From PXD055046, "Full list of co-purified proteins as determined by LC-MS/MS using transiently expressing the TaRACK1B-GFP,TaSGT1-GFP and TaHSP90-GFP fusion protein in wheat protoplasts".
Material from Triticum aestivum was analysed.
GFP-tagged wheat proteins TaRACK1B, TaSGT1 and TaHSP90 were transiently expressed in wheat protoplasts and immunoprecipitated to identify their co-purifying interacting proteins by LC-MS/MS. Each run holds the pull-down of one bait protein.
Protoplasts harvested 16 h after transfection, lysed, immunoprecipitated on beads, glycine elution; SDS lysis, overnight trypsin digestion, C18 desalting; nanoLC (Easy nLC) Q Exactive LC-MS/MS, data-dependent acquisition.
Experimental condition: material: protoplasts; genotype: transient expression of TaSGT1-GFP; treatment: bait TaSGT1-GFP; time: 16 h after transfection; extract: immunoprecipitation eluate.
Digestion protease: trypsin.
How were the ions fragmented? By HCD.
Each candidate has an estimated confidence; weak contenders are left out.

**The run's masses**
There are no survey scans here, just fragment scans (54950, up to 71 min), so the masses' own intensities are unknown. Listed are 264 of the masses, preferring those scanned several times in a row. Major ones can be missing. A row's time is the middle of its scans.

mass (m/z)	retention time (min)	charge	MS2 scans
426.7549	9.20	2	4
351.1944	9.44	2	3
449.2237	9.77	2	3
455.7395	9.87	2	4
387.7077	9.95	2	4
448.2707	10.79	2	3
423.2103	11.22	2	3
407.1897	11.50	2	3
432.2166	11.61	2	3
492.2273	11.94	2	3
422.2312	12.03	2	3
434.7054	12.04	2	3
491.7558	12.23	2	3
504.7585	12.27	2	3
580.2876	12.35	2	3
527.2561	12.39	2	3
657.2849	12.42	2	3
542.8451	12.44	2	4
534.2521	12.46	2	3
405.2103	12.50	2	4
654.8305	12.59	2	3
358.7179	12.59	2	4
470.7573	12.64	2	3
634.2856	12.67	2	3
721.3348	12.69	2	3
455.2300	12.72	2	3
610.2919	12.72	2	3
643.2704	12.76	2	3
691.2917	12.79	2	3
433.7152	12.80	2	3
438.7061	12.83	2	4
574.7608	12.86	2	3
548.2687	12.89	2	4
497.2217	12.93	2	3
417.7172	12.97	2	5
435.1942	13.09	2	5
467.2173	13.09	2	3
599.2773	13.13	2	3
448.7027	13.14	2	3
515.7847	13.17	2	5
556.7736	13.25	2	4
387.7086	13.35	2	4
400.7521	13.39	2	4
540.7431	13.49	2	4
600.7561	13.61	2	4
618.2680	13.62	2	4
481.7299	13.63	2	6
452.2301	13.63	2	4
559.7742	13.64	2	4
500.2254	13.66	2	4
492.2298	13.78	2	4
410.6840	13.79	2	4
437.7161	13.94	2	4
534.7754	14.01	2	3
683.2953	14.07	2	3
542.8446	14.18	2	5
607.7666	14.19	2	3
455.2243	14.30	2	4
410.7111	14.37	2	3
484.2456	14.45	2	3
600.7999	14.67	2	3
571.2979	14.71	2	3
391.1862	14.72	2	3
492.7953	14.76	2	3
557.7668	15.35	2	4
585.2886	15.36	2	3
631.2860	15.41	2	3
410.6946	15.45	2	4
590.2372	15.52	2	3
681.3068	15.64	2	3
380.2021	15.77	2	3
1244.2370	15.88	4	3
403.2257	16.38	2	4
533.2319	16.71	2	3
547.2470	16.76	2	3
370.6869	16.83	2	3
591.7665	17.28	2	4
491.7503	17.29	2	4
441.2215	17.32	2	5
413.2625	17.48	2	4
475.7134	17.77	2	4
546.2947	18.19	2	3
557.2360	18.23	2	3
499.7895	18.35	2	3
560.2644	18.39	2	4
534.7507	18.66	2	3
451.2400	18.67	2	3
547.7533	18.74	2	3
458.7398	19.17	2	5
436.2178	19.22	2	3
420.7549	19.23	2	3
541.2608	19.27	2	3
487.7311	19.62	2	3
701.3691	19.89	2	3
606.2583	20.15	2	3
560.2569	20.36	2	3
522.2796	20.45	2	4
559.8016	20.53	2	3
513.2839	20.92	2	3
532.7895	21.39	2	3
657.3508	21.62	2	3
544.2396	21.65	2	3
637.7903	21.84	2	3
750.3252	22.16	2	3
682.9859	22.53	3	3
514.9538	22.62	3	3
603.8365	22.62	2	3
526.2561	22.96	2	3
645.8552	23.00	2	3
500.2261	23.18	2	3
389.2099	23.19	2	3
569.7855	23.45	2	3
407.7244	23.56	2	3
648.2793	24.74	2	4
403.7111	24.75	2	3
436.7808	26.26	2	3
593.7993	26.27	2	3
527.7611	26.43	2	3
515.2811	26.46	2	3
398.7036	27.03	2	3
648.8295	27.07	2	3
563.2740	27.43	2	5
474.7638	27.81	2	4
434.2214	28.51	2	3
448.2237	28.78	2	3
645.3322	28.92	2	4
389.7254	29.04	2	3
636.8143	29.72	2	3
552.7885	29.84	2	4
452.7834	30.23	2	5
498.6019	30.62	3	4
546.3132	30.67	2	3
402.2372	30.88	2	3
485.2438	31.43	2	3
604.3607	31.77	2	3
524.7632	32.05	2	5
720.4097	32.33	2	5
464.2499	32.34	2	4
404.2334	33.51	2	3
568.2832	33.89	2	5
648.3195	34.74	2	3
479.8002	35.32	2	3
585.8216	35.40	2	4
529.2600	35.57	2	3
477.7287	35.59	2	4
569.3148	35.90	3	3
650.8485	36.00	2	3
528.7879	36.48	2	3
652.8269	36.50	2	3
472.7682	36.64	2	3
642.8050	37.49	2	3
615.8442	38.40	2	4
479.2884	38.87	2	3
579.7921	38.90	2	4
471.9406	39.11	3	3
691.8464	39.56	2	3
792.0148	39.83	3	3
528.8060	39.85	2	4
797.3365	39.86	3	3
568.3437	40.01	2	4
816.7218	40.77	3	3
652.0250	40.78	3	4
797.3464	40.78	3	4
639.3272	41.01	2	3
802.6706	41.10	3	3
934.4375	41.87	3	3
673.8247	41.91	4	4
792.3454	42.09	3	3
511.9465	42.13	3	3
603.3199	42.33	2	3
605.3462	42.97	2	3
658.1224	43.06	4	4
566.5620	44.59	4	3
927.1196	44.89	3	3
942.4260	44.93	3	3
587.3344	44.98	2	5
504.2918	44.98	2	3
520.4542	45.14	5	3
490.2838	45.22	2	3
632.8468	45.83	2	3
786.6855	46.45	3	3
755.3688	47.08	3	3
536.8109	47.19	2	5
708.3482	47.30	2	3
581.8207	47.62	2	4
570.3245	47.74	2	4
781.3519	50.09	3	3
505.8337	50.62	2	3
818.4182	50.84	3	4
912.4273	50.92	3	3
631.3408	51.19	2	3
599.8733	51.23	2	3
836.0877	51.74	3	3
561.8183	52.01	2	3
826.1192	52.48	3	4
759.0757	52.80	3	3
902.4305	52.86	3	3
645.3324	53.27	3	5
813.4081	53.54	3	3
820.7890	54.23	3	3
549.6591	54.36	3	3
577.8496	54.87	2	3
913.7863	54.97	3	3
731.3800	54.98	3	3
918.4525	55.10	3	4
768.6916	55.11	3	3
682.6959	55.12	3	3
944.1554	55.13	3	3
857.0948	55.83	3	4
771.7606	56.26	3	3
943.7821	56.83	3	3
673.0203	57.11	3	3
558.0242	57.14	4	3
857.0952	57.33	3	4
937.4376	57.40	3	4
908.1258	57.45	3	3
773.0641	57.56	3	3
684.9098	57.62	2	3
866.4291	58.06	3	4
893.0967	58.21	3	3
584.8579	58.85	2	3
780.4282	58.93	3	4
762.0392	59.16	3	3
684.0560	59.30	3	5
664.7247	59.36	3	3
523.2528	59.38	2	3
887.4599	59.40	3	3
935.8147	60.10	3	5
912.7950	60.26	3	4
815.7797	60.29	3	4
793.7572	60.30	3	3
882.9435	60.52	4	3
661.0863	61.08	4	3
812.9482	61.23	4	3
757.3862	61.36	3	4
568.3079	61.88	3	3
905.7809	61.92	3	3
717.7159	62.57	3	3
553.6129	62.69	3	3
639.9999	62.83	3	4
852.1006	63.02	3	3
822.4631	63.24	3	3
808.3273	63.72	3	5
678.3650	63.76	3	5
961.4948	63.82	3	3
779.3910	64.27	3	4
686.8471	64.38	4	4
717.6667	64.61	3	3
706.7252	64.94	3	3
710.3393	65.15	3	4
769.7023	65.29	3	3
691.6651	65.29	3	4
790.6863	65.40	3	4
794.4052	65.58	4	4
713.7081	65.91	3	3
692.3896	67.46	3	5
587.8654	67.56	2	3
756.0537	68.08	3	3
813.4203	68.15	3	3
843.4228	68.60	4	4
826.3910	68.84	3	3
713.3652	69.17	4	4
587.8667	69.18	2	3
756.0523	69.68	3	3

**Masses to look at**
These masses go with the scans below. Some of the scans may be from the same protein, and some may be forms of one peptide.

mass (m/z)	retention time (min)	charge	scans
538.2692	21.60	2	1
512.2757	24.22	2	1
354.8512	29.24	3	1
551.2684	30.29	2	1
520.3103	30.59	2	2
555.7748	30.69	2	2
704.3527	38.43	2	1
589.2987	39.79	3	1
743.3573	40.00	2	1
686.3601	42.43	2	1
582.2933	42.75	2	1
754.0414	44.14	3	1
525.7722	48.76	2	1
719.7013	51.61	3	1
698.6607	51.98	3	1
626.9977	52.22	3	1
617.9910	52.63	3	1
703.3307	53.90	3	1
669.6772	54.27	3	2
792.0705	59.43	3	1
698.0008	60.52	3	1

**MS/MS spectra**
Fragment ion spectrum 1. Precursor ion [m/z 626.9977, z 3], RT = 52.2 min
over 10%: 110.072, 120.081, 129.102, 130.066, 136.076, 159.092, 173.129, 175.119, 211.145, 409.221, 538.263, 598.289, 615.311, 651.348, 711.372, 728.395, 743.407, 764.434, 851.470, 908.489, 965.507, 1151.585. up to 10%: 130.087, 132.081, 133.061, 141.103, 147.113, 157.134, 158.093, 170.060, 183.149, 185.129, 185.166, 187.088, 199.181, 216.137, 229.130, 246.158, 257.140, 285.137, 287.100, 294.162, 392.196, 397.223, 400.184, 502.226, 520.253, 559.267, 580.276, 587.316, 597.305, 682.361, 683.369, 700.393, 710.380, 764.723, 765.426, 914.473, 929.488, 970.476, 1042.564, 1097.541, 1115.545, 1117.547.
Ion assignments: 159.092 -> immonium W, 651.348 -> y5+, 965.507 -> y9+, 538.263 -> y4+, 1151.585 -> y10+, 615.311 -> b6+, 728.395 -> b7+, 409.221 -> y3+, 175.119 -> y1+, 764.434 -> y6+, 908.489 -> y8+, 136.076 -> immonium Y, 598.289 -> b6-NH3+, 851.470 -> y7+, 711.372 -> b7-NH3+, 400.184 -> internal GDNL, 502.226 -> b5+, 587.316 -> a6+, 392.196 -> y3-NH3+, 158.093 -> y1-NH3+, 246.158 -> y2+, 1097.541 -> b11-H2O+, 229.130 -> y2-NH3+, 914.473 -> b8+, 287.100 -> internal GDN, 710.380 -> b7-H2O+, 520.253 -> y4-H2O+, 1115.545 -> b11+, 216.137 -> b2+, 597.305 -> b6-H2O+
Proposed sequence: SKGDNLLWGGSLIEYAR
Match confidence: high, 98%
Protein: Elongation factor 1-gamma 2 (CFC21_103782, A0A9R1N6N2)

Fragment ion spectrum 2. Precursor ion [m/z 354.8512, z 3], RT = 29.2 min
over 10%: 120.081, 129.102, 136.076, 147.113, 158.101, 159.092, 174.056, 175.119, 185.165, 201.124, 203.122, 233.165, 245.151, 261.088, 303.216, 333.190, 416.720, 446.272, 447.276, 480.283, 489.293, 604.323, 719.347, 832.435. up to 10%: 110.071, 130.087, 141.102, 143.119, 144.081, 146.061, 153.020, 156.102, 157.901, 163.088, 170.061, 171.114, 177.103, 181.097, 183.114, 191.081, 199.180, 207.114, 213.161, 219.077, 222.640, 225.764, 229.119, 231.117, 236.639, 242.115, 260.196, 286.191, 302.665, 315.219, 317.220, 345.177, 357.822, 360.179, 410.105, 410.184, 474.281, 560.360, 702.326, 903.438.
Ion assignments: 719.347 -> y5+, 175.119 -> y1+, 203.122 -> a2+, 489.293 -> y3+, 604.323 -> y4+, 832.435 -> y6+, 159.092 -> immonium W, 416.720 -> y6++, 303.216 -> y2+, 245.151 -> y3++, 360.179 -> y5++, 231.117 -> b2+, 702.326 -> y5-NH3+, 236.639 -> y3-NH3++, 302.665 -> y4++, 286.191 -> y2-NH3+
Proposed sequence: MVLDDWKR
Match confidence: high, 99%
Protein: Elongation factor 1-gamma 2 (CFC21_103782, A0A9R1N6N2)

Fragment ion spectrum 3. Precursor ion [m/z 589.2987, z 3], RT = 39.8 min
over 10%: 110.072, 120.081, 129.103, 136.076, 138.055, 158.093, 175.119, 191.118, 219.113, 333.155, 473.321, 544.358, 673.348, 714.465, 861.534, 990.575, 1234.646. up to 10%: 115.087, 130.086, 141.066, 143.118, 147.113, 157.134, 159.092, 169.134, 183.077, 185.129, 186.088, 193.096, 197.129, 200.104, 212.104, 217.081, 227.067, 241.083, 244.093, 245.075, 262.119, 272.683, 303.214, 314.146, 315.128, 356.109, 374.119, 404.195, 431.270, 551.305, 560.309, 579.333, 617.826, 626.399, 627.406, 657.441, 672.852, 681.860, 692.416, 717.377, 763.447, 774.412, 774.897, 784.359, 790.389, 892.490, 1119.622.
Ion assignments: 120.081 -> immonium F, 191.118 -> a2+, 714.465 -> y7+, 544.358 -> y5+, 861.534 -> y8+, 175.119 -> y1+, 219.113 -> b2+, 1234.646 -> y11+, 473.321 -> y4+, 158.093 -> y1-NH3+, 990.575 -> y9+, 673.348 -> y12-NH3++, 333.155 -> b3+, 657.441 -> y6+, 672.852 -> y12-H2O++, 1119.622 -> y10+, 186.088 -> internal NA, 262.119 -> internal FN, 617.826 -> y11++, 717.377 -> y13++, 303.214 -> y2+, 374.119 -> internal DEE, 356.109 -> internal DEE-H2O, 200.104 -> internal AQ, 314.146 -> internal NAQ, 244.093 -> internal QD, 431.270 -> y8++, 185.129 -> internal IA, 272.683 -> y5++, 681.860 -> y12++, 315.128 -> internal AQD, 157.134 -> internal IA-CO, 560.309 -> y10++, 404.195 -> b4+, 551.305 -> y10-H2O++
Proposed sequence: AFNAQDEEFGIAGLKR
Match confidence: high, 99%
Protein: Elongation factor 1-gamma 2 (CFC21_103782, A0A9R1N6N2)

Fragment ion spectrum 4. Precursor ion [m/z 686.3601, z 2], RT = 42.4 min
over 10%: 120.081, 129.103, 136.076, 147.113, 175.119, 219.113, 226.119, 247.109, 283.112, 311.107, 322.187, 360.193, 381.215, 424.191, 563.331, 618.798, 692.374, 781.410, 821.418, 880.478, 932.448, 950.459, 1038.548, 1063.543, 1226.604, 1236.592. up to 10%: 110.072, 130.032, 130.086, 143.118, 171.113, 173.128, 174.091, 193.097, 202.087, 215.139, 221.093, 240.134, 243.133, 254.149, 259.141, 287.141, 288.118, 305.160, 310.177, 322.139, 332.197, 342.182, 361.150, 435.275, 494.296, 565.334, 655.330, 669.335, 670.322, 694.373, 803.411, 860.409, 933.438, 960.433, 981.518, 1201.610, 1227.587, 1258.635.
Ion assignments: 136.076 -> immonium Y, 781.410 -> y7+, 1038.548 -> y10+, 381.215 -> y3+, 147.113 -> y1+, 129.103 -> y1-H2O+, 880.478 -> y8+, 171.113 -> b2+, 310.177 -> y2+, 1258.635 -> y12+, 143.118 -> a2+, 565.334 -> y5+, 494.296 -> y4+, 130.086 -> y1-NH3+, 981.518 -> y9+, 694.373 -> y6+, 288.118 -> internal SEA, 860.409 -> b9-H2O+, 1201.610 -> y11+, 322.139 -> internal YGT
Proposed sequence: IGYGTVSEALAYK
Match confidence: high, 99%
Protein: L-arabinokinase (CFC21_087286, A0A9R1IHD6)
Looks chimeric with: M(ox)YLEEEQIFR (2+), giving 175.119 -> y1+, 311.107 -> b2+, 322.187 -> y2+, 424.191 -> b3+, 563.331 -> y4+, 692.374 -> y5+, 821.418 -> y6+, 950.459 -> y7+, 1063.543 -> y8+, 1226.604 -> y9+

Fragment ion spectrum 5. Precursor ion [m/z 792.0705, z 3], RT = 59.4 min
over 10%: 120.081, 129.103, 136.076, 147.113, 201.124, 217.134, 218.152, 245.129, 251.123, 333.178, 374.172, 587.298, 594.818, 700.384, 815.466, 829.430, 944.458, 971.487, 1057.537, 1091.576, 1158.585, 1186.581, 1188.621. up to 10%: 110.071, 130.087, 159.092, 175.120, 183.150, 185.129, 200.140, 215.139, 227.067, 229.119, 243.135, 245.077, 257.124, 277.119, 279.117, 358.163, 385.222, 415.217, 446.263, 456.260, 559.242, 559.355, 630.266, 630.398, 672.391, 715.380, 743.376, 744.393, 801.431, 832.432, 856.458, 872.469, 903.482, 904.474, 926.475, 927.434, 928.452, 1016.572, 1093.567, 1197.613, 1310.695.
Ion assignments: 944.458 -> b8+, 1186.581 -> b10+, 1188.621 -> y11+, 587.298 -> b5+, 217.134 -> internal PF-CO, 700.384 -> b6+, 815.466 -> y8+, 120.081 -> b2-NH3++, 1158.585 -> a10+, 129.103 -> y1-H2O+, 1057.537 -> b9+, 218.152 -> y2+, 594.818 -> y11++, 245.129 -> internal PF, 1091.576 -> y10+, 829.430 -> b7+, 201.124 -> y2-NH3+, 147.113 -> y1+, 374.172 -> internal EPF, 333.178 -> y3+, 446.263 -> y4+, 245.077 -> internal ED, 358.163 -> internal IED, 130.087 -> y1-NH3+, 229.119 -> internal VE, 672.391 -> a6+, 927.434 -> b8-NH3+, 243.135 -> internal IE, 227.067 -> internal ED-H2O, 456.260 -> b4+, 415.217 -> b7++, 801.431 -> a7+, 277.119 -> internal FE, 257.124 -> internal GQA, 385.222 -> b3+, 200.140 -> y2-H2O+, 185.129 -> internal AL, 215.139 -> internal IE-CO
Proposed sequence: RVEAMIEDLEPFEGQALLDAK
Match confidence: high, 99%
Protein: Elongation factor 1-gamma 2 (CFC21_103782, A0A9R1N6N2)

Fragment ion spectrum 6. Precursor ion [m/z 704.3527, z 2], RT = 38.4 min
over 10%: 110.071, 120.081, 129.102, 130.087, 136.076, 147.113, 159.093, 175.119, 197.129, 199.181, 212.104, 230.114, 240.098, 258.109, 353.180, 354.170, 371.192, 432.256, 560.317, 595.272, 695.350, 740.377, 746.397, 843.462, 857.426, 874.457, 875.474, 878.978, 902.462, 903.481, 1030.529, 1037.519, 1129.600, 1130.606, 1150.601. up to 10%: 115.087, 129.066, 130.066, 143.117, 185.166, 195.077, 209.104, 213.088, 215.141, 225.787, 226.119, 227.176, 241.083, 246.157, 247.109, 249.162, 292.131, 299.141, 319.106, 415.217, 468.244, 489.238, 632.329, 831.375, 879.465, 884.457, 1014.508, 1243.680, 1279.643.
Ion assignments: 136.076 -> immonium Y, 746.397 -> y6+, 175.119 -> y1+, 874.457 -> y7+, 1037.519 -> y8+, 1150.601 -> y9+, 258.109 -> b2+, 695.350 -> parent-H2O++, 240.098 -> b2-H2O+, 230.114 -> a2+, 560.317 -> y5+, 857.426 -> y7-NH3+, 432.256 -> y4+, 371.192 -> b3+, 354.170 -> b3-NH3+, 159.093 -> immonium W, 353.180 -> b3-H2O+, 246.157 -> y2+, 241.083 -> b2-NH3+, 292.131 -> internal YQ, 831.375 -> b6-NH3+, 1279.643 -> y10+
Proposed sequence: QELYQWQSVAR
Match confidence: high, 99%
Protein: Alpha-glucosidase (LOC123059949, A0A3B6E9R7)

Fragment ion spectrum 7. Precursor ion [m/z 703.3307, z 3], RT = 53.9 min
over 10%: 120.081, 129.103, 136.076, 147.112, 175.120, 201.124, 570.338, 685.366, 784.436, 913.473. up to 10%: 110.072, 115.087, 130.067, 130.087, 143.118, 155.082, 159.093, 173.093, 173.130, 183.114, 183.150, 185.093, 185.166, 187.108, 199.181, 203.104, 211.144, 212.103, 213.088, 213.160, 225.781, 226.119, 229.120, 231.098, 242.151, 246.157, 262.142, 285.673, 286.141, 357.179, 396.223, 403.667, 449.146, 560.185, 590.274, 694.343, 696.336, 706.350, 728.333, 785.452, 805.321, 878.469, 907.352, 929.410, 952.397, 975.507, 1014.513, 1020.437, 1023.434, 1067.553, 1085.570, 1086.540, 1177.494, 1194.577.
Ion assignments: 570.338 -> y5+, 120.081 -> immonium F, 685.366 -> y6+, 784.436 -> y7+, 175.120 -> y1+, 201.124 -> a2+, 913.473 -> y8+, 805.321 -> b6+, 229.120 -> b2+, 952.397 -> b7+, 1023.434 -> b8+, 357.179 -> b3+, 159.093 -> immonium W, 203.104 -> internal TE-CO, 285.673 -> y5++, 1085.570 -> y10+, 155.082 -> internal AT-H2O, 212.103 -> internal PN, 213.088 -> internal DP, 231.098 -> internal TE, 246.157 -> y2+, 173.093 -> internal AT, 1067.553 -> y10-H2O+, 185.093 -> internal DP-CO, 1177.494 -> b10-H2O+, 396.223 -> internal PNIA
Proposed sequence: VEQWM(ox)DFAATEVDPNIAR
Match confidence: high, 99%
Protein: Elongation factor 1-gamma 2 (CFC21_103782, A0A9R1N6N2)

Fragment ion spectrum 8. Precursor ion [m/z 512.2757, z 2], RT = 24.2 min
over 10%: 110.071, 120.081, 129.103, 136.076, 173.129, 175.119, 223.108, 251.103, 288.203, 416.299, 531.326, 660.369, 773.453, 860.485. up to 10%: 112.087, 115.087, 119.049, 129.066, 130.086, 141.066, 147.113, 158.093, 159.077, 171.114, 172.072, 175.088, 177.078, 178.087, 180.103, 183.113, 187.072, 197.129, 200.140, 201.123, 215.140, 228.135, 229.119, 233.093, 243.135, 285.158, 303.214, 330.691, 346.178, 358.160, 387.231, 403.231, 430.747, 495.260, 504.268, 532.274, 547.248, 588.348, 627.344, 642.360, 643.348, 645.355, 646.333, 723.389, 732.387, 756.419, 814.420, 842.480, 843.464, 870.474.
Ion assignments: 136.076 -> immonium Y, 416.299 -> y3+, 860.485 -> y7+, 773.453 -> y6+, 660.369 -> y5+, 223.108 -> a2+, 173.129 -> internal SL-CO, 531.326 -> y4+, 251.103 -> b2+, 129.103 -> y1-H2O+, 430.747 -> y7++, 387.231 -> y6++, 147.113 -> y1+, 130.086 -> y1-NH3+, 201.123 -> internal SL, 233.093 -> b2-H2O+, 215.140 -> internal LE-CO, 303.214 -> y2+, 346.178 -> b3-H2O+, 842.480 -> y7-H2O+, 642.360 -> y5-H2O+, 243.135 -> internal LE, 112.087 -> immonium R-NH3, 843.464 -> y7-NH3+, 183.113 -> internal SL-H2O, 643.348 -> y5-NH3+, 229.119 -> internal DI, 358.160 -> internal LED, 330.691 -> y5++
Proposed sequence: YSLEDIRK
Match confidence: high, 99%
Protein: Metallo-beta-lactamase domain-containing protein (CFC21_066348, A0A9R1H4V0)

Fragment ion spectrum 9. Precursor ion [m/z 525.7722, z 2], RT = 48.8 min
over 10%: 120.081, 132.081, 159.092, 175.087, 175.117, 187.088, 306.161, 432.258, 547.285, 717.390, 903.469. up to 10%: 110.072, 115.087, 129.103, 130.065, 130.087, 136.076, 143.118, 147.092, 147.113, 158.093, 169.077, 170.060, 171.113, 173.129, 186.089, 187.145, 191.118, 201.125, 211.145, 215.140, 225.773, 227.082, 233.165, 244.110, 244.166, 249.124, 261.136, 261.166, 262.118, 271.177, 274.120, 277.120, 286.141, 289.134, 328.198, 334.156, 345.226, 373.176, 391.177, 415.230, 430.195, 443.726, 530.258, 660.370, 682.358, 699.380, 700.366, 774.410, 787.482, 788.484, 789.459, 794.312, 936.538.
Ion assignments: 717.390 -> y7+, 120.081 -> immonium F, 432.258 -> y4+, 306.161 -> a2+, 159.092 -> immonium W, 903.469 -> y8+, 175.117 -> y1+, 547.285 -> y5+, 334.156 -> b2+, 660.370 -> y6+, 700.366 -> y7-NH3+, 143.118 -> internal GL-CO, 415.230 -> y4-NH3+, 391.177 -> b3+, 171.113 -> internal GL, 345.226 -> y3+, 443.726 -> y8-NH3++, 271.177 -> y2-NH3+, 699.380 -> y7-H2O+, 158.093 -> y1-NH3+, 530.258 -> y5-NH3+, 328.198 -> y3-NH3+, 244.110 -> internal WG, 286.141 -> internal GLD
Proposed sequence: FWGLDSGIR
Match confidence: medium, 65%
Next best: FWGIDSGIR (very low, 35%)
I/L variants: identical fragment masses.
Protein: L-arabinokinase (CFC21_087286, A0A9R1IHD6)

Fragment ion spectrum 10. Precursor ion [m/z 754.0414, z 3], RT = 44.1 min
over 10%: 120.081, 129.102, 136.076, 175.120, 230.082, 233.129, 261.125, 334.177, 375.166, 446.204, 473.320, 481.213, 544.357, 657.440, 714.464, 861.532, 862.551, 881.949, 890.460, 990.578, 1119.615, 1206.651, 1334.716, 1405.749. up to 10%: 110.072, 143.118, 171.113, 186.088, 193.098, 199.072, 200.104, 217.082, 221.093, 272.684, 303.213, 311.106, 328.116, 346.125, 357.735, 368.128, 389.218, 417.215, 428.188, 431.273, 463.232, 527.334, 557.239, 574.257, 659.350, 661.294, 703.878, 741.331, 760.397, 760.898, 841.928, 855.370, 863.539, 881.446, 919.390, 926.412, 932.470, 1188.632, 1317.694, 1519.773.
Ion assignments: 136.076 -> immonium Y, 714.464 -> y7+, 544.357 -> y5+, 861.532 -> y8+, 1206.651 -> y11+, 334.177 -> b3+, 120.081 -> immonium F, 890.460 -> y16++, 175.120 -> y1+, 990.578 -> y9+, 481.213 -> b4+, 473.320 -> y4+, 375.166 -> internal PYN, 233.129 -> internal PY-CO, 1119.615 -> y10+, 261.125 -> internal PY, 446.204 -> internal PYNA, 657.440 -> y6+, 1334.716 -> y12+, 881.949 -> y16-NH3++, 1405.749 -> y13+, 368.128 -> internal GYM(ox), 171.113 -> b2+, 1519.773 -> y14+, 760.898 -> y14++ 13C, 760.397 -> y14++, 855.370 -> b7+, 1317.694 -> y12-NH3+, 217.082 -> internal SE, 221.093 -> internal GY, 311.106 -> internal YM(ox), 357.735 -> y7++, 143.118 -> a2+, 431.273 -> y8++, 303.213 -> y2+, 841.928 -> y15++, 389.218 -> internal FGIA, 346.125 -> internal SEE, 272.684 -> y5++, 1188.632 -> y11-H2O+, 661.294 -> internal PYNAQS, 200.104 -> internal AQ, 527.334 -> y5-NH3+, 417.215 -> b4-CH4SO+, 659.350 -> y12-NH3++, 881.446 -> y16-H2O++, 199.072 -> internal SE-H2O, 193.098 -> internal GY-CO, 186.088 -> internal NA, 328.116 -> internal SEE-H2O, 741.331 -> b6+, 926.412 -> b8+
Proposed sequence: LGYM(ox)PYNAQSEEFGIAGLKR
Match confidence: high, 99%
Protein: a variant or close relative of Elongation factor 1-gamma 2 (CFC21_103782, A0A9R1N6N2)

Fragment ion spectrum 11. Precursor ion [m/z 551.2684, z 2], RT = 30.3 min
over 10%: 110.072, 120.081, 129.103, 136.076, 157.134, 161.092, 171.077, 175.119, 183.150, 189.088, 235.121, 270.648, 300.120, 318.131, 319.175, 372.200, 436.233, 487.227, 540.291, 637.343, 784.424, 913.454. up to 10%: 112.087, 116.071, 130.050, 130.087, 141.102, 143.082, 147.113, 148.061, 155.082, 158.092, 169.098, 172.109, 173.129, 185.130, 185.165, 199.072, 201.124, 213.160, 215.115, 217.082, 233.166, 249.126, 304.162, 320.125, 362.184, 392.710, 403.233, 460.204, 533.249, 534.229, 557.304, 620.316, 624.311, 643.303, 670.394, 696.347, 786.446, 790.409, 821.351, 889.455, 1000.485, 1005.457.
Ion assignments: 637.343 -> y5+, 120.081 -> immonium F, 175.119 -> y1+, 300.120 -> b3-H2O+, 319.175 -> y5++, 171.077 -> b2-H2O+, 270.648 -> y4++, 913.454 -> y7+, 110.072 -> immonium H, 161.092 -> a2+, 189.088 -> b2+, 540.291 -> y4+, 318.131 -> b3+, 235.121 -> internal PH, 403.233 -> y3+, 158.092 -> y1-NH3+, 217.082 -> internal SE, 620.316 -> y5-NH3+, 1000.485 -> y8+, 112.087 -> immonium R-NH3, 392.710 -> y6++, 304.162 -> y2+, 199.072 -> internal SE-H2O
Proposed sequence: TSEFPHVER
Match confidence: high, 99%
Protein: Elongation factor 1-gamma 2 (CFC21_103782, A0A9R1N6N2)

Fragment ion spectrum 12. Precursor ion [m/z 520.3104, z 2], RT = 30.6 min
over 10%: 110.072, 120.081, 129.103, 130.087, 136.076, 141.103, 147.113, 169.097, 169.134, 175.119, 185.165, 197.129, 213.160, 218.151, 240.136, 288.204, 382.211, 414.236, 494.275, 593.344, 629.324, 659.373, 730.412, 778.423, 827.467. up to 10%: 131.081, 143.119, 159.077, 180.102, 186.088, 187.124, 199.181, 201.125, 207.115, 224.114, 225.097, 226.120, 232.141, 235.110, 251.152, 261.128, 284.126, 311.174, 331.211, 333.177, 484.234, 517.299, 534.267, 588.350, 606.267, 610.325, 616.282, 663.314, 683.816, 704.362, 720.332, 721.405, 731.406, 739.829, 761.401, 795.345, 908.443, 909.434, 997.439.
Ion assignments: 185.165 -> a2+, 129.103 -> y1-H2O+, 730.412 -> y8+, 659.373 -> y7+, 414.236 -> y9++, 147.113 -> y1+, 218.151 -> y2+, 213.160 -> b2+, 827.467 -> y9+, 240.136 -> internal PAA, 130.087 -> y1-NH3+, 382.211 -> internal PAAAA, 311.174 -> internal PAAA, 333.177 -> y3+, 517.299 -> y5+, 201.125 -> y2-NH3+
Proposed sequence: LVPAAAAIDAK
Match confidence: high, 99%
Protein: 14-3-3 domain-containing protein (LOC123160118, A0A3B6SJA4)

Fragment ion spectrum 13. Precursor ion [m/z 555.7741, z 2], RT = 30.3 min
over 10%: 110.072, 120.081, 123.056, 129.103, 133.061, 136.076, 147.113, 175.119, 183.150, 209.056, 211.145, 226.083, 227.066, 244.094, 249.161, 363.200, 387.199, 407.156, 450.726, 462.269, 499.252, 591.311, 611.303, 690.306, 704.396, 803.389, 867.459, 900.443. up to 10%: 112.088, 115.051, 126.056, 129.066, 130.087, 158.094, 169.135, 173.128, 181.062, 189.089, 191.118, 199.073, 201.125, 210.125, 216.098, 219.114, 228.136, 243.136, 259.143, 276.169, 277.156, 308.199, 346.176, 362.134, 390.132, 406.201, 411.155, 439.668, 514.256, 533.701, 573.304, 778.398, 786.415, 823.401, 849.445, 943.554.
Ion assignments: 867.459 -> y7+, 244.094 -> b2+, 704.396 -> y6+, 591.311 -> y5+, 175.119 -> y1+, 136.076 -> immonium Y, 462.269 -> y4+, 227.066 -> b2-NH3+, 363.200 -> y3+, 226.083 -> b2-H2O+, 407.156 -> b3+, 249.161 -> internal YL-CO, 216.098 -> a2+, 158.094 -> y1-NH3+, 346.176 -> y3-NH3+, 406.201 -> internal YLE, 390.132 -> b3-NH3+, 112.088 -> immonium R-NH3, 573.304 -> y5-H2O+, 849.445 -> y7-H2O+, 259.143 -> y2-NH3+, 243.136 -> internal LE, 189.089 -> internal ST, 276.169 -> y2+, 277.156 -> internal YL
Proposed sequence: DQYLEVSTR
Match confidence: high, 99%
Protein: Alpha-glucosidase (LOC123059949, A0A3B6E9R7)

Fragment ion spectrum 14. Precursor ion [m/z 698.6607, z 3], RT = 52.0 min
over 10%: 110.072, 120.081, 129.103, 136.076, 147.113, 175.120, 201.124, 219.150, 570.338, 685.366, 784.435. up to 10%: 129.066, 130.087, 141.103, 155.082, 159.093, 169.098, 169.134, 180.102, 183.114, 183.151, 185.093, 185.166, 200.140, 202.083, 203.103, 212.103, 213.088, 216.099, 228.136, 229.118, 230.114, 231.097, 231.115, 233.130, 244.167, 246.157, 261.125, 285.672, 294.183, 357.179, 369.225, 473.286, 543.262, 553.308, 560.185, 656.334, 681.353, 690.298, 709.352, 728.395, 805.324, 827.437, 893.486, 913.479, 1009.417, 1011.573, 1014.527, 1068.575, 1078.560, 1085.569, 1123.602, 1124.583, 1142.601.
Ion assignments: 570.338 -> y5+, 120.081 -> immonium F, 685.366 -> y6+, 784.435 -> y7+, 175.120 -> y1+, 201.124 -> a2+, 913.479 -> y8+, 212.103 -> internal PN, 229.118 -> b2+, 285.672 -> y5++, 357.179 -> b3+, 1014.527 -> y9+, 805.324 -> b6+, 159.093 -> immonium W, 1009.417 -> b8+, 231.097 -> internal TE, 553.308 -> y5-NH3+, 246.157 -> y2+, 473.286 -> y4+, 1124.583 -> y11-H2O+, 129.066 -> internal GA, 213.088 -> internal DP, 228.136 -> internal NI, 203.103 -> internal TE-CO, 543.262 -> b4+, 690.298 -> b5+, 230.114 -> internal GAT, 1085.569 -> y10+, 185.093 -> internal DP-CO, 200.140 -> internal NI-CO
Proposed sequence: VEQWM(ox)DFGATEVDPNIAR
Match confidence: high, 99%
Protein: a variant or close relative of Elongation factor 1-gamma 2 (CFC21_103782, A0A9R1N6N2)

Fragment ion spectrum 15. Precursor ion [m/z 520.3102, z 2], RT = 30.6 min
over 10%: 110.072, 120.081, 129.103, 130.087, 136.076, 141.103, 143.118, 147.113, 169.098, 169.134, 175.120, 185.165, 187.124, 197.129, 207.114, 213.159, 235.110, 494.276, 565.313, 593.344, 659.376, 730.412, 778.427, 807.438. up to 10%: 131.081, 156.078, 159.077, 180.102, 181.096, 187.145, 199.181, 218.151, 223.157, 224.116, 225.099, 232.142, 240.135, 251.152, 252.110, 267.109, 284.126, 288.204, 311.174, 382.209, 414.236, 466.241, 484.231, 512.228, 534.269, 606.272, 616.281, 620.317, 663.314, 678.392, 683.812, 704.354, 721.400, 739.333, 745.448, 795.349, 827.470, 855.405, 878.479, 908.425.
The same precursor as scan 12 and at about the same time. Shared peaks include that scan's b2+, y1+, y2+, y7+, y8+, y9+ and y9++.
Ion assignments: 185.165 -> a2+, 129.103 -> y1-H2O+, 147.113 -> y1+, 213.159 -> b2+, 659.376 -> y7+, 130.087 -> y1-NH3+, 730.412 -> y8+, 414.236 -> y9++, 218.151 -> y2+, 827.470 -> y9+
Proposed sequence: LVPAAAAIDAK
Match confidence: high, 99%
Protein: 14-3-3 domain-containing protein (LOC123160118, A0A3B6SJA4)
Looks chimeric with: YAELVYAGR (2+), giving 175.120 -> y1+, 232.142 -> y2+, 235.110 -> b2+, 466.241 -> y4+, 565.313 -> y5+, 678.392 -> y6+, 807.438 -> y7+, 878.479 -> y8+

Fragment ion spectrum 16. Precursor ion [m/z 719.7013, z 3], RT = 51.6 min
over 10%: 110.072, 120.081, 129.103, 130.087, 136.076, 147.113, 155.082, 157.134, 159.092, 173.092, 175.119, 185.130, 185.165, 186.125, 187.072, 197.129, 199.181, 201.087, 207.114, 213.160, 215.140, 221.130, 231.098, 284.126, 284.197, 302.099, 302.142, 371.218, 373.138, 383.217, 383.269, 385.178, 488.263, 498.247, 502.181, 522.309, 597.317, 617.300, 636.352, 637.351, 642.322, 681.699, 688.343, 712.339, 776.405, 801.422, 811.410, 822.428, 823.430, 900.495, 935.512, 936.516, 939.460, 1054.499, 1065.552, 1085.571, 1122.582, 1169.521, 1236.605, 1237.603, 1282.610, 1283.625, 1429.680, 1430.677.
Ion assignments: 185.165 -> a2+, 213.160 -> b2+, 120.081 -> immonium F, 1169.521 -> y10+, 175.119 -> y1+, 383.217 -> y3+, 712.339 -> y6+, 1283.625 -> y11+ 13C, 1282.610 -> y11+, 1054.499 -> y9+, 811.410 -> y7+, 498.247 -> y4+, 597.317 -> y5+, 939.460 -> y8+, 110.072 -> immonium H, 1430.677 -> y12+ 13C, 1429.680 -> y12+
Proposed sequence: VLITEATFLDDQVDVDHAR
Match confidence: high, 99%
Protein: Metallo-beta-lactamase domain-containing protein (CFC21_066348, A0A9R1H4V0)
Looks chimeric with: AEDGEIWNFTVR (2+), giving 201.087 -> b2+, 373.138 -> b4+, 502.181 -> b5+, 522.309 -> y4+, 636.352 -> y5+, 822.428 -> y6+, 935.512 -> y7+, 1236.605 -> y10+

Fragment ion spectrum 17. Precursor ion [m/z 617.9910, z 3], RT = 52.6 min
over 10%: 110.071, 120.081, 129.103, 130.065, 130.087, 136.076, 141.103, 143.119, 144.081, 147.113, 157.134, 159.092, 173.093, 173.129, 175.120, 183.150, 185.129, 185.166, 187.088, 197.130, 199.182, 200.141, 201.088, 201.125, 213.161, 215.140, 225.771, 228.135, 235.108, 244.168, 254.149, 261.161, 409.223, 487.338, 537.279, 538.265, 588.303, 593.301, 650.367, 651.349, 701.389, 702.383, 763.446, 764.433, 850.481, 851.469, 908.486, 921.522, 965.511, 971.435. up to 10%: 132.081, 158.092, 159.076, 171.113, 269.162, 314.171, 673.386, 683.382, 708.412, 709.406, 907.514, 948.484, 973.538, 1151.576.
Ion assignments: 159.092 -> immonium W, 136.076 -> immonium Y, 651.349 -> y5+, 965.511 -> y9+, 175.120 -> y1+, 538.265 -> y4+, 409.223 -> y3+, 701.389 -> b7+, 908.486 -> y8+, 764.433 -> y6+, 588.303 -> b6+, 851.469 -> y7+, 948.484 -> y9-NH3+, 683.382 -> b7-H2O+, 158.092 -> y1-NH3+, 1151.576 -> y10+
Proposed sequence: SKGDSLLWGGSLIEYAR
Match confidence: high, 98%
Protein: a variant or close relative of Elongation factor 1-gamma 2 (CFC21_103782, A0A9R1N6N2)

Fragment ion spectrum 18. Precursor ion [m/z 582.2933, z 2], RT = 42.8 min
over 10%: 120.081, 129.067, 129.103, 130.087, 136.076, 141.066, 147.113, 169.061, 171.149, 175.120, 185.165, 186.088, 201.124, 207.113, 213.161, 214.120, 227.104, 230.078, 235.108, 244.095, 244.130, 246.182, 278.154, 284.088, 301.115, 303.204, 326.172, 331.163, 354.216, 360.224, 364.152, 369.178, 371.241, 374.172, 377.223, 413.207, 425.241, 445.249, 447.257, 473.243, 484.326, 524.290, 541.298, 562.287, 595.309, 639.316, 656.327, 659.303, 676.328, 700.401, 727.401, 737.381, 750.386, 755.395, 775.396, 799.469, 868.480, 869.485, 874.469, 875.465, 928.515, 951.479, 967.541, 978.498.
Ion assignments: 750.386 -> y6+, 301.115 -> b3+, 186.088 -> b2+, 374.172 -> internal PEF, 129.103 -> y1-H2O+, 147.113 -> y1+, 284.088 -> b3-NH3+, 169.061 -> b2-NH3+, 473.243 -> internal PEFV, 120.081 -> immonium F, 326.172 -> internal DIP, 130.087 -> y1-NH3+, 278.154 -> y2+, 524.290 -> y4+, 978.498 -> y8+, 377.223 -> y3+
Proposed sequence: GQDIPEFVMK
Match confidence: high, 99%
Protein: Elongation factor 1-gamma 2 (CFC21_103782, A0A9R1N6N2)
Looks chimeric with: KDSPLDVIVVNDSGGVK (3+), giving 244.130 -> b2+, 246.182 -> y2+, 303.204 -> y3+, 331.163 -> b3+, 360.224 -> y4+, 447.257 -> y5+, 541.298 -> b5+, 562.287 -> y6+, 656.327 -> b6+, 676.328 -> y7+, 755.395 -> b7+, 775.396 -> y8+, 868.480 -> b8+, 874.469 -> y9+, 967.541 -> b9+

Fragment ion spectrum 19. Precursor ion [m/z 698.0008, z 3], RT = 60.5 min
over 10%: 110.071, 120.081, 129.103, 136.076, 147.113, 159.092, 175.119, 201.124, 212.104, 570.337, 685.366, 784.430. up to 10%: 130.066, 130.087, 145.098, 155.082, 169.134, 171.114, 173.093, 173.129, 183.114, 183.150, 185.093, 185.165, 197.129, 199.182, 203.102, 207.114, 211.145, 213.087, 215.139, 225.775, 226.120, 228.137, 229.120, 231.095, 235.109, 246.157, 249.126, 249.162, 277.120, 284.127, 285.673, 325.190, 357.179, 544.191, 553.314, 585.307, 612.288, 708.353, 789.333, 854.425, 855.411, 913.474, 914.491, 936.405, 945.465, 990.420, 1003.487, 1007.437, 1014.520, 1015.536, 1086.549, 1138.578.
Against scan 7, this peptide measures about 15.99 Da lighter. Shared peaks include scan 7's b3+, y1+, y2+, y5+, y5++, y6+, y7+ and y8+. Shifted by that mass: that scan's b6+ to 789.333, b7+ to 936.405, b8+ to 1007.437.
Ion assignments: 570.337 -> y5+, 120.081 -> immonium F, 201.124 -> a2+, 784.430 -> y7+, 175.119 -> y1+, 685.366 -> y6+, 159.092 -> immonium W, 212.104 -> internal PN, 913.474 -> y8+, 357.179 -> b3+, 1014.520 -> y9+, 229.120 -> b2+, 325.190 -> internal PNI, 246.157 -> y2+, 285.673 -> y5++, 789.333 -> b6+, 155.082 -> internal AT-H2O, 145.098 -> internal AT-CO, 213.087 -> internal DP, 990.420 -> b8-NH3+, 173.093 -> internal AT, 553.314 -> y5-NH3+, 936.405 -> b7+, 1007.437 -> b8+, 1138.578 -> y11-H2O+, 185.093 -> internal DP-CO, 228.137 -> internal NI
Proposed sequence: VEQWMDFAATEVDPNIAR
Match confidence: high, 99%
Protein: Elongation factor 1-gamma 2 (CFC21_103782, A0A9R1N6N2)

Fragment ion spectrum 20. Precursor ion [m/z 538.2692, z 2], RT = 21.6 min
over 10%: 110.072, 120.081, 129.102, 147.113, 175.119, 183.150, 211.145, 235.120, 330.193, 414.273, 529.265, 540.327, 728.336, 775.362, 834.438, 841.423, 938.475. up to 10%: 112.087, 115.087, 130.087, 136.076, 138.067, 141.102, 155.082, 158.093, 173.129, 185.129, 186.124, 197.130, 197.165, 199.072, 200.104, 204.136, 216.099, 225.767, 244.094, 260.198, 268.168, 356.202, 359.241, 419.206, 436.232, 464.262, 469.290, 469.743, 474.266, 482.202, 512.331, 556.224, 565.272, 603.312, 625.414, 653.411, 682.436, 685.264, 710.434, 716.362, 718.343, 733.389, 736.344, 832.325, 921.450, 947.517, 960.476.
Ion assignments: 110.072 -> immonium H, 938.475 -> y7+, 728.336 -> y5+, 529.265 -> parent-H2O++, 841.423 -> y6+, 183.150 -> internal PI-CO, 175.119 -> y1+, 235.120 -> b2+, 330.193 -> b3-H2O+, 120.081 -> immonium F, 211.145 -> internal PI, 136.076 -> immonium Y, 565.272 -> y4+, 436.232 -> y3+, 158.093 -> y1-NH3+, 216.099 -> internal EN-CO, 112.087 -> immonium R-NH3, 469.743 -> y7++, 244.094 -> internal EN, 921.450 -> y7-NH3+, 419.206 -> y3-NH3+, 736.344 -> b6-H2O+
Proposed sequence: HPIYENFR
Match confidence: high, 99%
Protein: L-arabinokinase (CFC21_087286, A0A9R1IHD6)
Looks chimeric with: RAQLALGKGDEDLAR (3+), giving 356.202 -> b3+, 359.241 -> y3+, 469.290 -> b4+, 474.266 -> y4+, 540.327 -> b5+, 603.312 -> y5+, 653.411 -> b6+, 710.434 -> b7+, 718.343 -> y6+, 775.362 -> y7+, 960.476 -> y9+

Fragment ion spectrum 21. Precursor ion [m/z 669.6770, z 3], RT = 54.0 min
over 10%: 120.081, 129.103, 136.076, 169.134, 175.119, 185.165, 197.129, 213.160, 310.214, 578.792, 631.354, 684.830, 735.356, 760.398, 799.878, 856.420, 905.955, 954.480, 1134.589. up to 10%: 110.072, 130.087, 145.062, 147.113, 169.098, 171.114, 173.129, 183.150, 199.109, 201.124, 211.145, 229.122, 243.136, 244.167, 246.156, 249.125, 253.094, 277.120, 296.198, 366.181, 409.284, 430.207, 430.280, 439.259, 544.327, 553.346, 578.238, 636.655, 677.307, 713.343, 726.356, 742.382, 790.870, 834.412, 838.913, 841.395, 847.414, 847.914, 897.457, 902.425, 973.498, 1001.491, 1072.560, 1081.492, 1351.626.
Ion assignments: 856.420 -> y16++, 169.134 -> a2+, 197.129 -> b2+, 905.955 -> y17++, 799.878 -> y15++, 120.081 -> immonium F, 735.356 -> y14++, 954.480 -> y18++, 175.119 -> y1+, 684.830 -> y13++, 631.354 -> y6+, 760.398 -> y7+, 185.165 -> internal VL-CO, 213.160 -> internal VL, 1134.589 -> y11+, 310.214 -> internal PVL, 1001.491 -> b10+, 790.870 -> y15-H2O++, 296.198 -> b3+, 847.914 -> y16-NH3++, 742.382 -> y7-H2O+, 249.125 -> internal FE-CO, 544.327 -> y5+, 439.259 -> internal PVLE, 973.498 -> a10+, 243.136 -> internal LE, 430.280 -> y4+, 847.414 -> y16-H2O++, 246.156 -> y2+, 636.655 -> y18+++, 726.356 -> y14-H2O++, 277.120 -> internal FE, 1351.626 -> y13-NH3+, 199.109 -> internal TP, 409.284 -> b4+, 171.114 -> internal AV
Proposed sequence: VPVLETPDGAVFESNAIAR plus a sodium ion in place of a proton (+21.982 Da), site not determined
Match confidence: fairly high, 90%
Protein: Elongation factor 1-gamma 2 (CFC21_103782, A0A9R1N6N2)

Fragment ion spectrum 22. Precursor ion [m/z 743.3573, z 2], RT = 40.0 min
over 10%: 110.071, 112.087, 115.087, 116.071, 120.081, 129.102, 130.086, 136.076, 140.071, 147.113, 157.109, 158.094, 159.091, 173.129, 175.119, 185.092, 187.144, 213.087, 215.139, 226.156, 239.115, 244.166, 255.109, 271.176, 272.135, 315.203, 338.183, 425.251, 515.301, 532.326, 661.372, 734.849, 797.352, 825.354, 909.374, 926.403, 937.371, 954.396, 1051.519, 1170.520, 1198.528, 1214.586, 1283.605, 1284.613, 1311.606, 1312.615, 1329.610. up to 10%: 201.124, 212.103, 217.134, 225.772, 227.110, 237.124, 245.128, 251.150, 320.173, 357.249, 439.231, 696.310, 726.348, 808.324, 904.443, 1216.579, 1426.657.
Ion assignments: 136.076 -> immonium Y, 175.119 -> y1+, 120.081 -> immonium F, 734.849 -> parent-NH3++, 532.326 -> y4+, 954.396 -> b7+, 825.354 -> b6+, 1214.586 -> y9+, 926.403 -> a7+, 272.135 -> b2+, 515.301 -> y4-NH3+, 661.372 -> y5+, 1198.528 -> b9+, 1329.610 -> y10+, 157.109 -> y1-H2O+, 112.087 -> immonium R-NH3, 255.109 -> b2-NH3+, 271.176 -> y2-NH3+, 1284.613 -> a10+ 13C, 1283.605 -> a10+, 158.094 -> y1-NH3+, 1051.519 -> y8+, 937.371 -> b7-NH3+, 1312.615 -> b10+ 13C, 1311.606 -> b10+, 1170.520 -> a9+, 217.134 -> internal PF-CO, 245.128 -> internal PF, 808.324 -> b6-NH3+, 696.310 -> b5+, 904.443 -> y7+
Proposed sequence: RDYFNEEPFLR
Match confidence: high, 99%
Protein: L-arabinokinase (CFC21_087286, A0A9R1IHD6)

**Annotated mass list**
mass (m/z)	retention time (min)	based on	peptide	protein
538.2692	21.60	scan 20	HPIYENFR	L-arabinokinase (A0A9R1IHD6)
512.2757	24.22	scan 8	YSLEDIRK	Metallo-beta-lactamase domain-containing protein (A0A9R1H4V0)
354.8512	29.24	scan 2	MVLDDWKR	Elongation factor 1-gamma 2 (A0A9R1N6N2)
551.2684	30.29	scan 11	TSEFPHVER	Elongation factor 1-gamma 2 (A0A9R1N6N2)
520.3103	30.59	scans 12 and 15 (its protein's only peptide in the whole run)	LVPAAAAIDAK	14-3-3 domain-containing protein (A0A3B6SJA4) (rests on one peptide)
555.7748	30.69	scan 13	DQYLEVSTR	Alpha-glucosidase (A0A3B6E9R7)
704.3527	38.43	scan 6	QELYQWQSVAR	Alpha-glucosidase (A0A3B6E9R7)
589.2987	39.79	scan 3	AFNAQDEEFGIAGLKR	Elongation factor 1-gamma 2 (A0A9R1N6N2)
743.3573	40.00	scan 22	RDYFNEEPFLR	L-arabinokinase (A0A9R1IHD6)
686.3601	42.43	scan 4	IGYGTVSEALAYK	L-arabinokinase (A0A9R1IHD6)
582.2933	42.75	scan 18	GQDIPEFVMK	Elongation factor 1-gamma 2 (A0A9R1N6N2)
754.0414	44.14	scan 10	LGYM(ox)PYNAQSEEFGIAGLKR	a variant or close relative of Elongation factor 1-gamma 2 (A0A9R1N6N2)
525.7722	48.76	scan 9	FWGLDSGIR (I or L uncertain)	L-arabinokinase (A0A9R1IHD6)
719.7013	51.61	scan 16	VLITEATFLDDQVDVDHAR	Metallo-beta-lactamase domain-containing protein (A0A9R1H4V0)
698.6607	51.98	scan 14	VEQWM(ox)DFGATEVDPNIAR	a variant or close relative of Elongation factor 1-gamma 2 (A0A9R1N6N2)
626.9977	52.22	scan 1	SKGDNLLWGGSLIEYAR	Elongation factor 1-gamma 2 (A0A9R1N6N2)
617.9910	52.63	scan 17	SKGDSLLWGGSLIEYAR	a variant or close relative of Elongation factor 1-gamma 2 (A0A9R1N6N2)
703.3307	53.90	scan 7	VEQWM(ox)DFAATEVDPNIAR	Elongation factor 1-gamma 2 (A0A9R1N6N2)
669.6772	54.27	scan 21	VPVLETPDGAVFESNAIAR and a sodium ion in place of a proton (+21.982 Da), position not fixed by the fragments	Elongation factor 1-gamma 2 (A0A9R1N6N2)
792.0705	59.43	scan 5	RVEAMIEDLEPFEGQALLDAK	Elongation factor 1-gamma 2 (A0A9R1N6N2)
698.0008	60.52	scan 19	VEQWMDFAATEVDPNIAR	Elongation factor 1-gamma 2 (A0A9R1N6N2)

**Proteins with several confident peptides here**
- Scans 1, 2, 3, 5, 7, 10, 11, 14, 17, 18, 19 and 21: 11 peptides of Elongation factor 1-gamma 2 (CFC21_103782, A0A9R1N6N2) or of its close relatives.
- Scans 4, 9, 20 and 22: 4 peptides of L-arabinokinase (CFC21_087286, A0A9R1IHD6). These scans cover residues 291-303, 311-321, 725-733 and 851-858 of its 989 residues.
- Scans 6 and 13: 2 peptides of Alpha-glucosidase (LOC123059949, A0A3B6E9R7). These scans cover residues 178-186 and 649-659 of its 949 residues.
- Scans 8 and 16: 2 peptides of Metallo-beta-lactamase domain-containing protein (CFC21_066348, A0A9R1H4V0). These scans cover residues 279-297 and 328-335 of its 360 residues.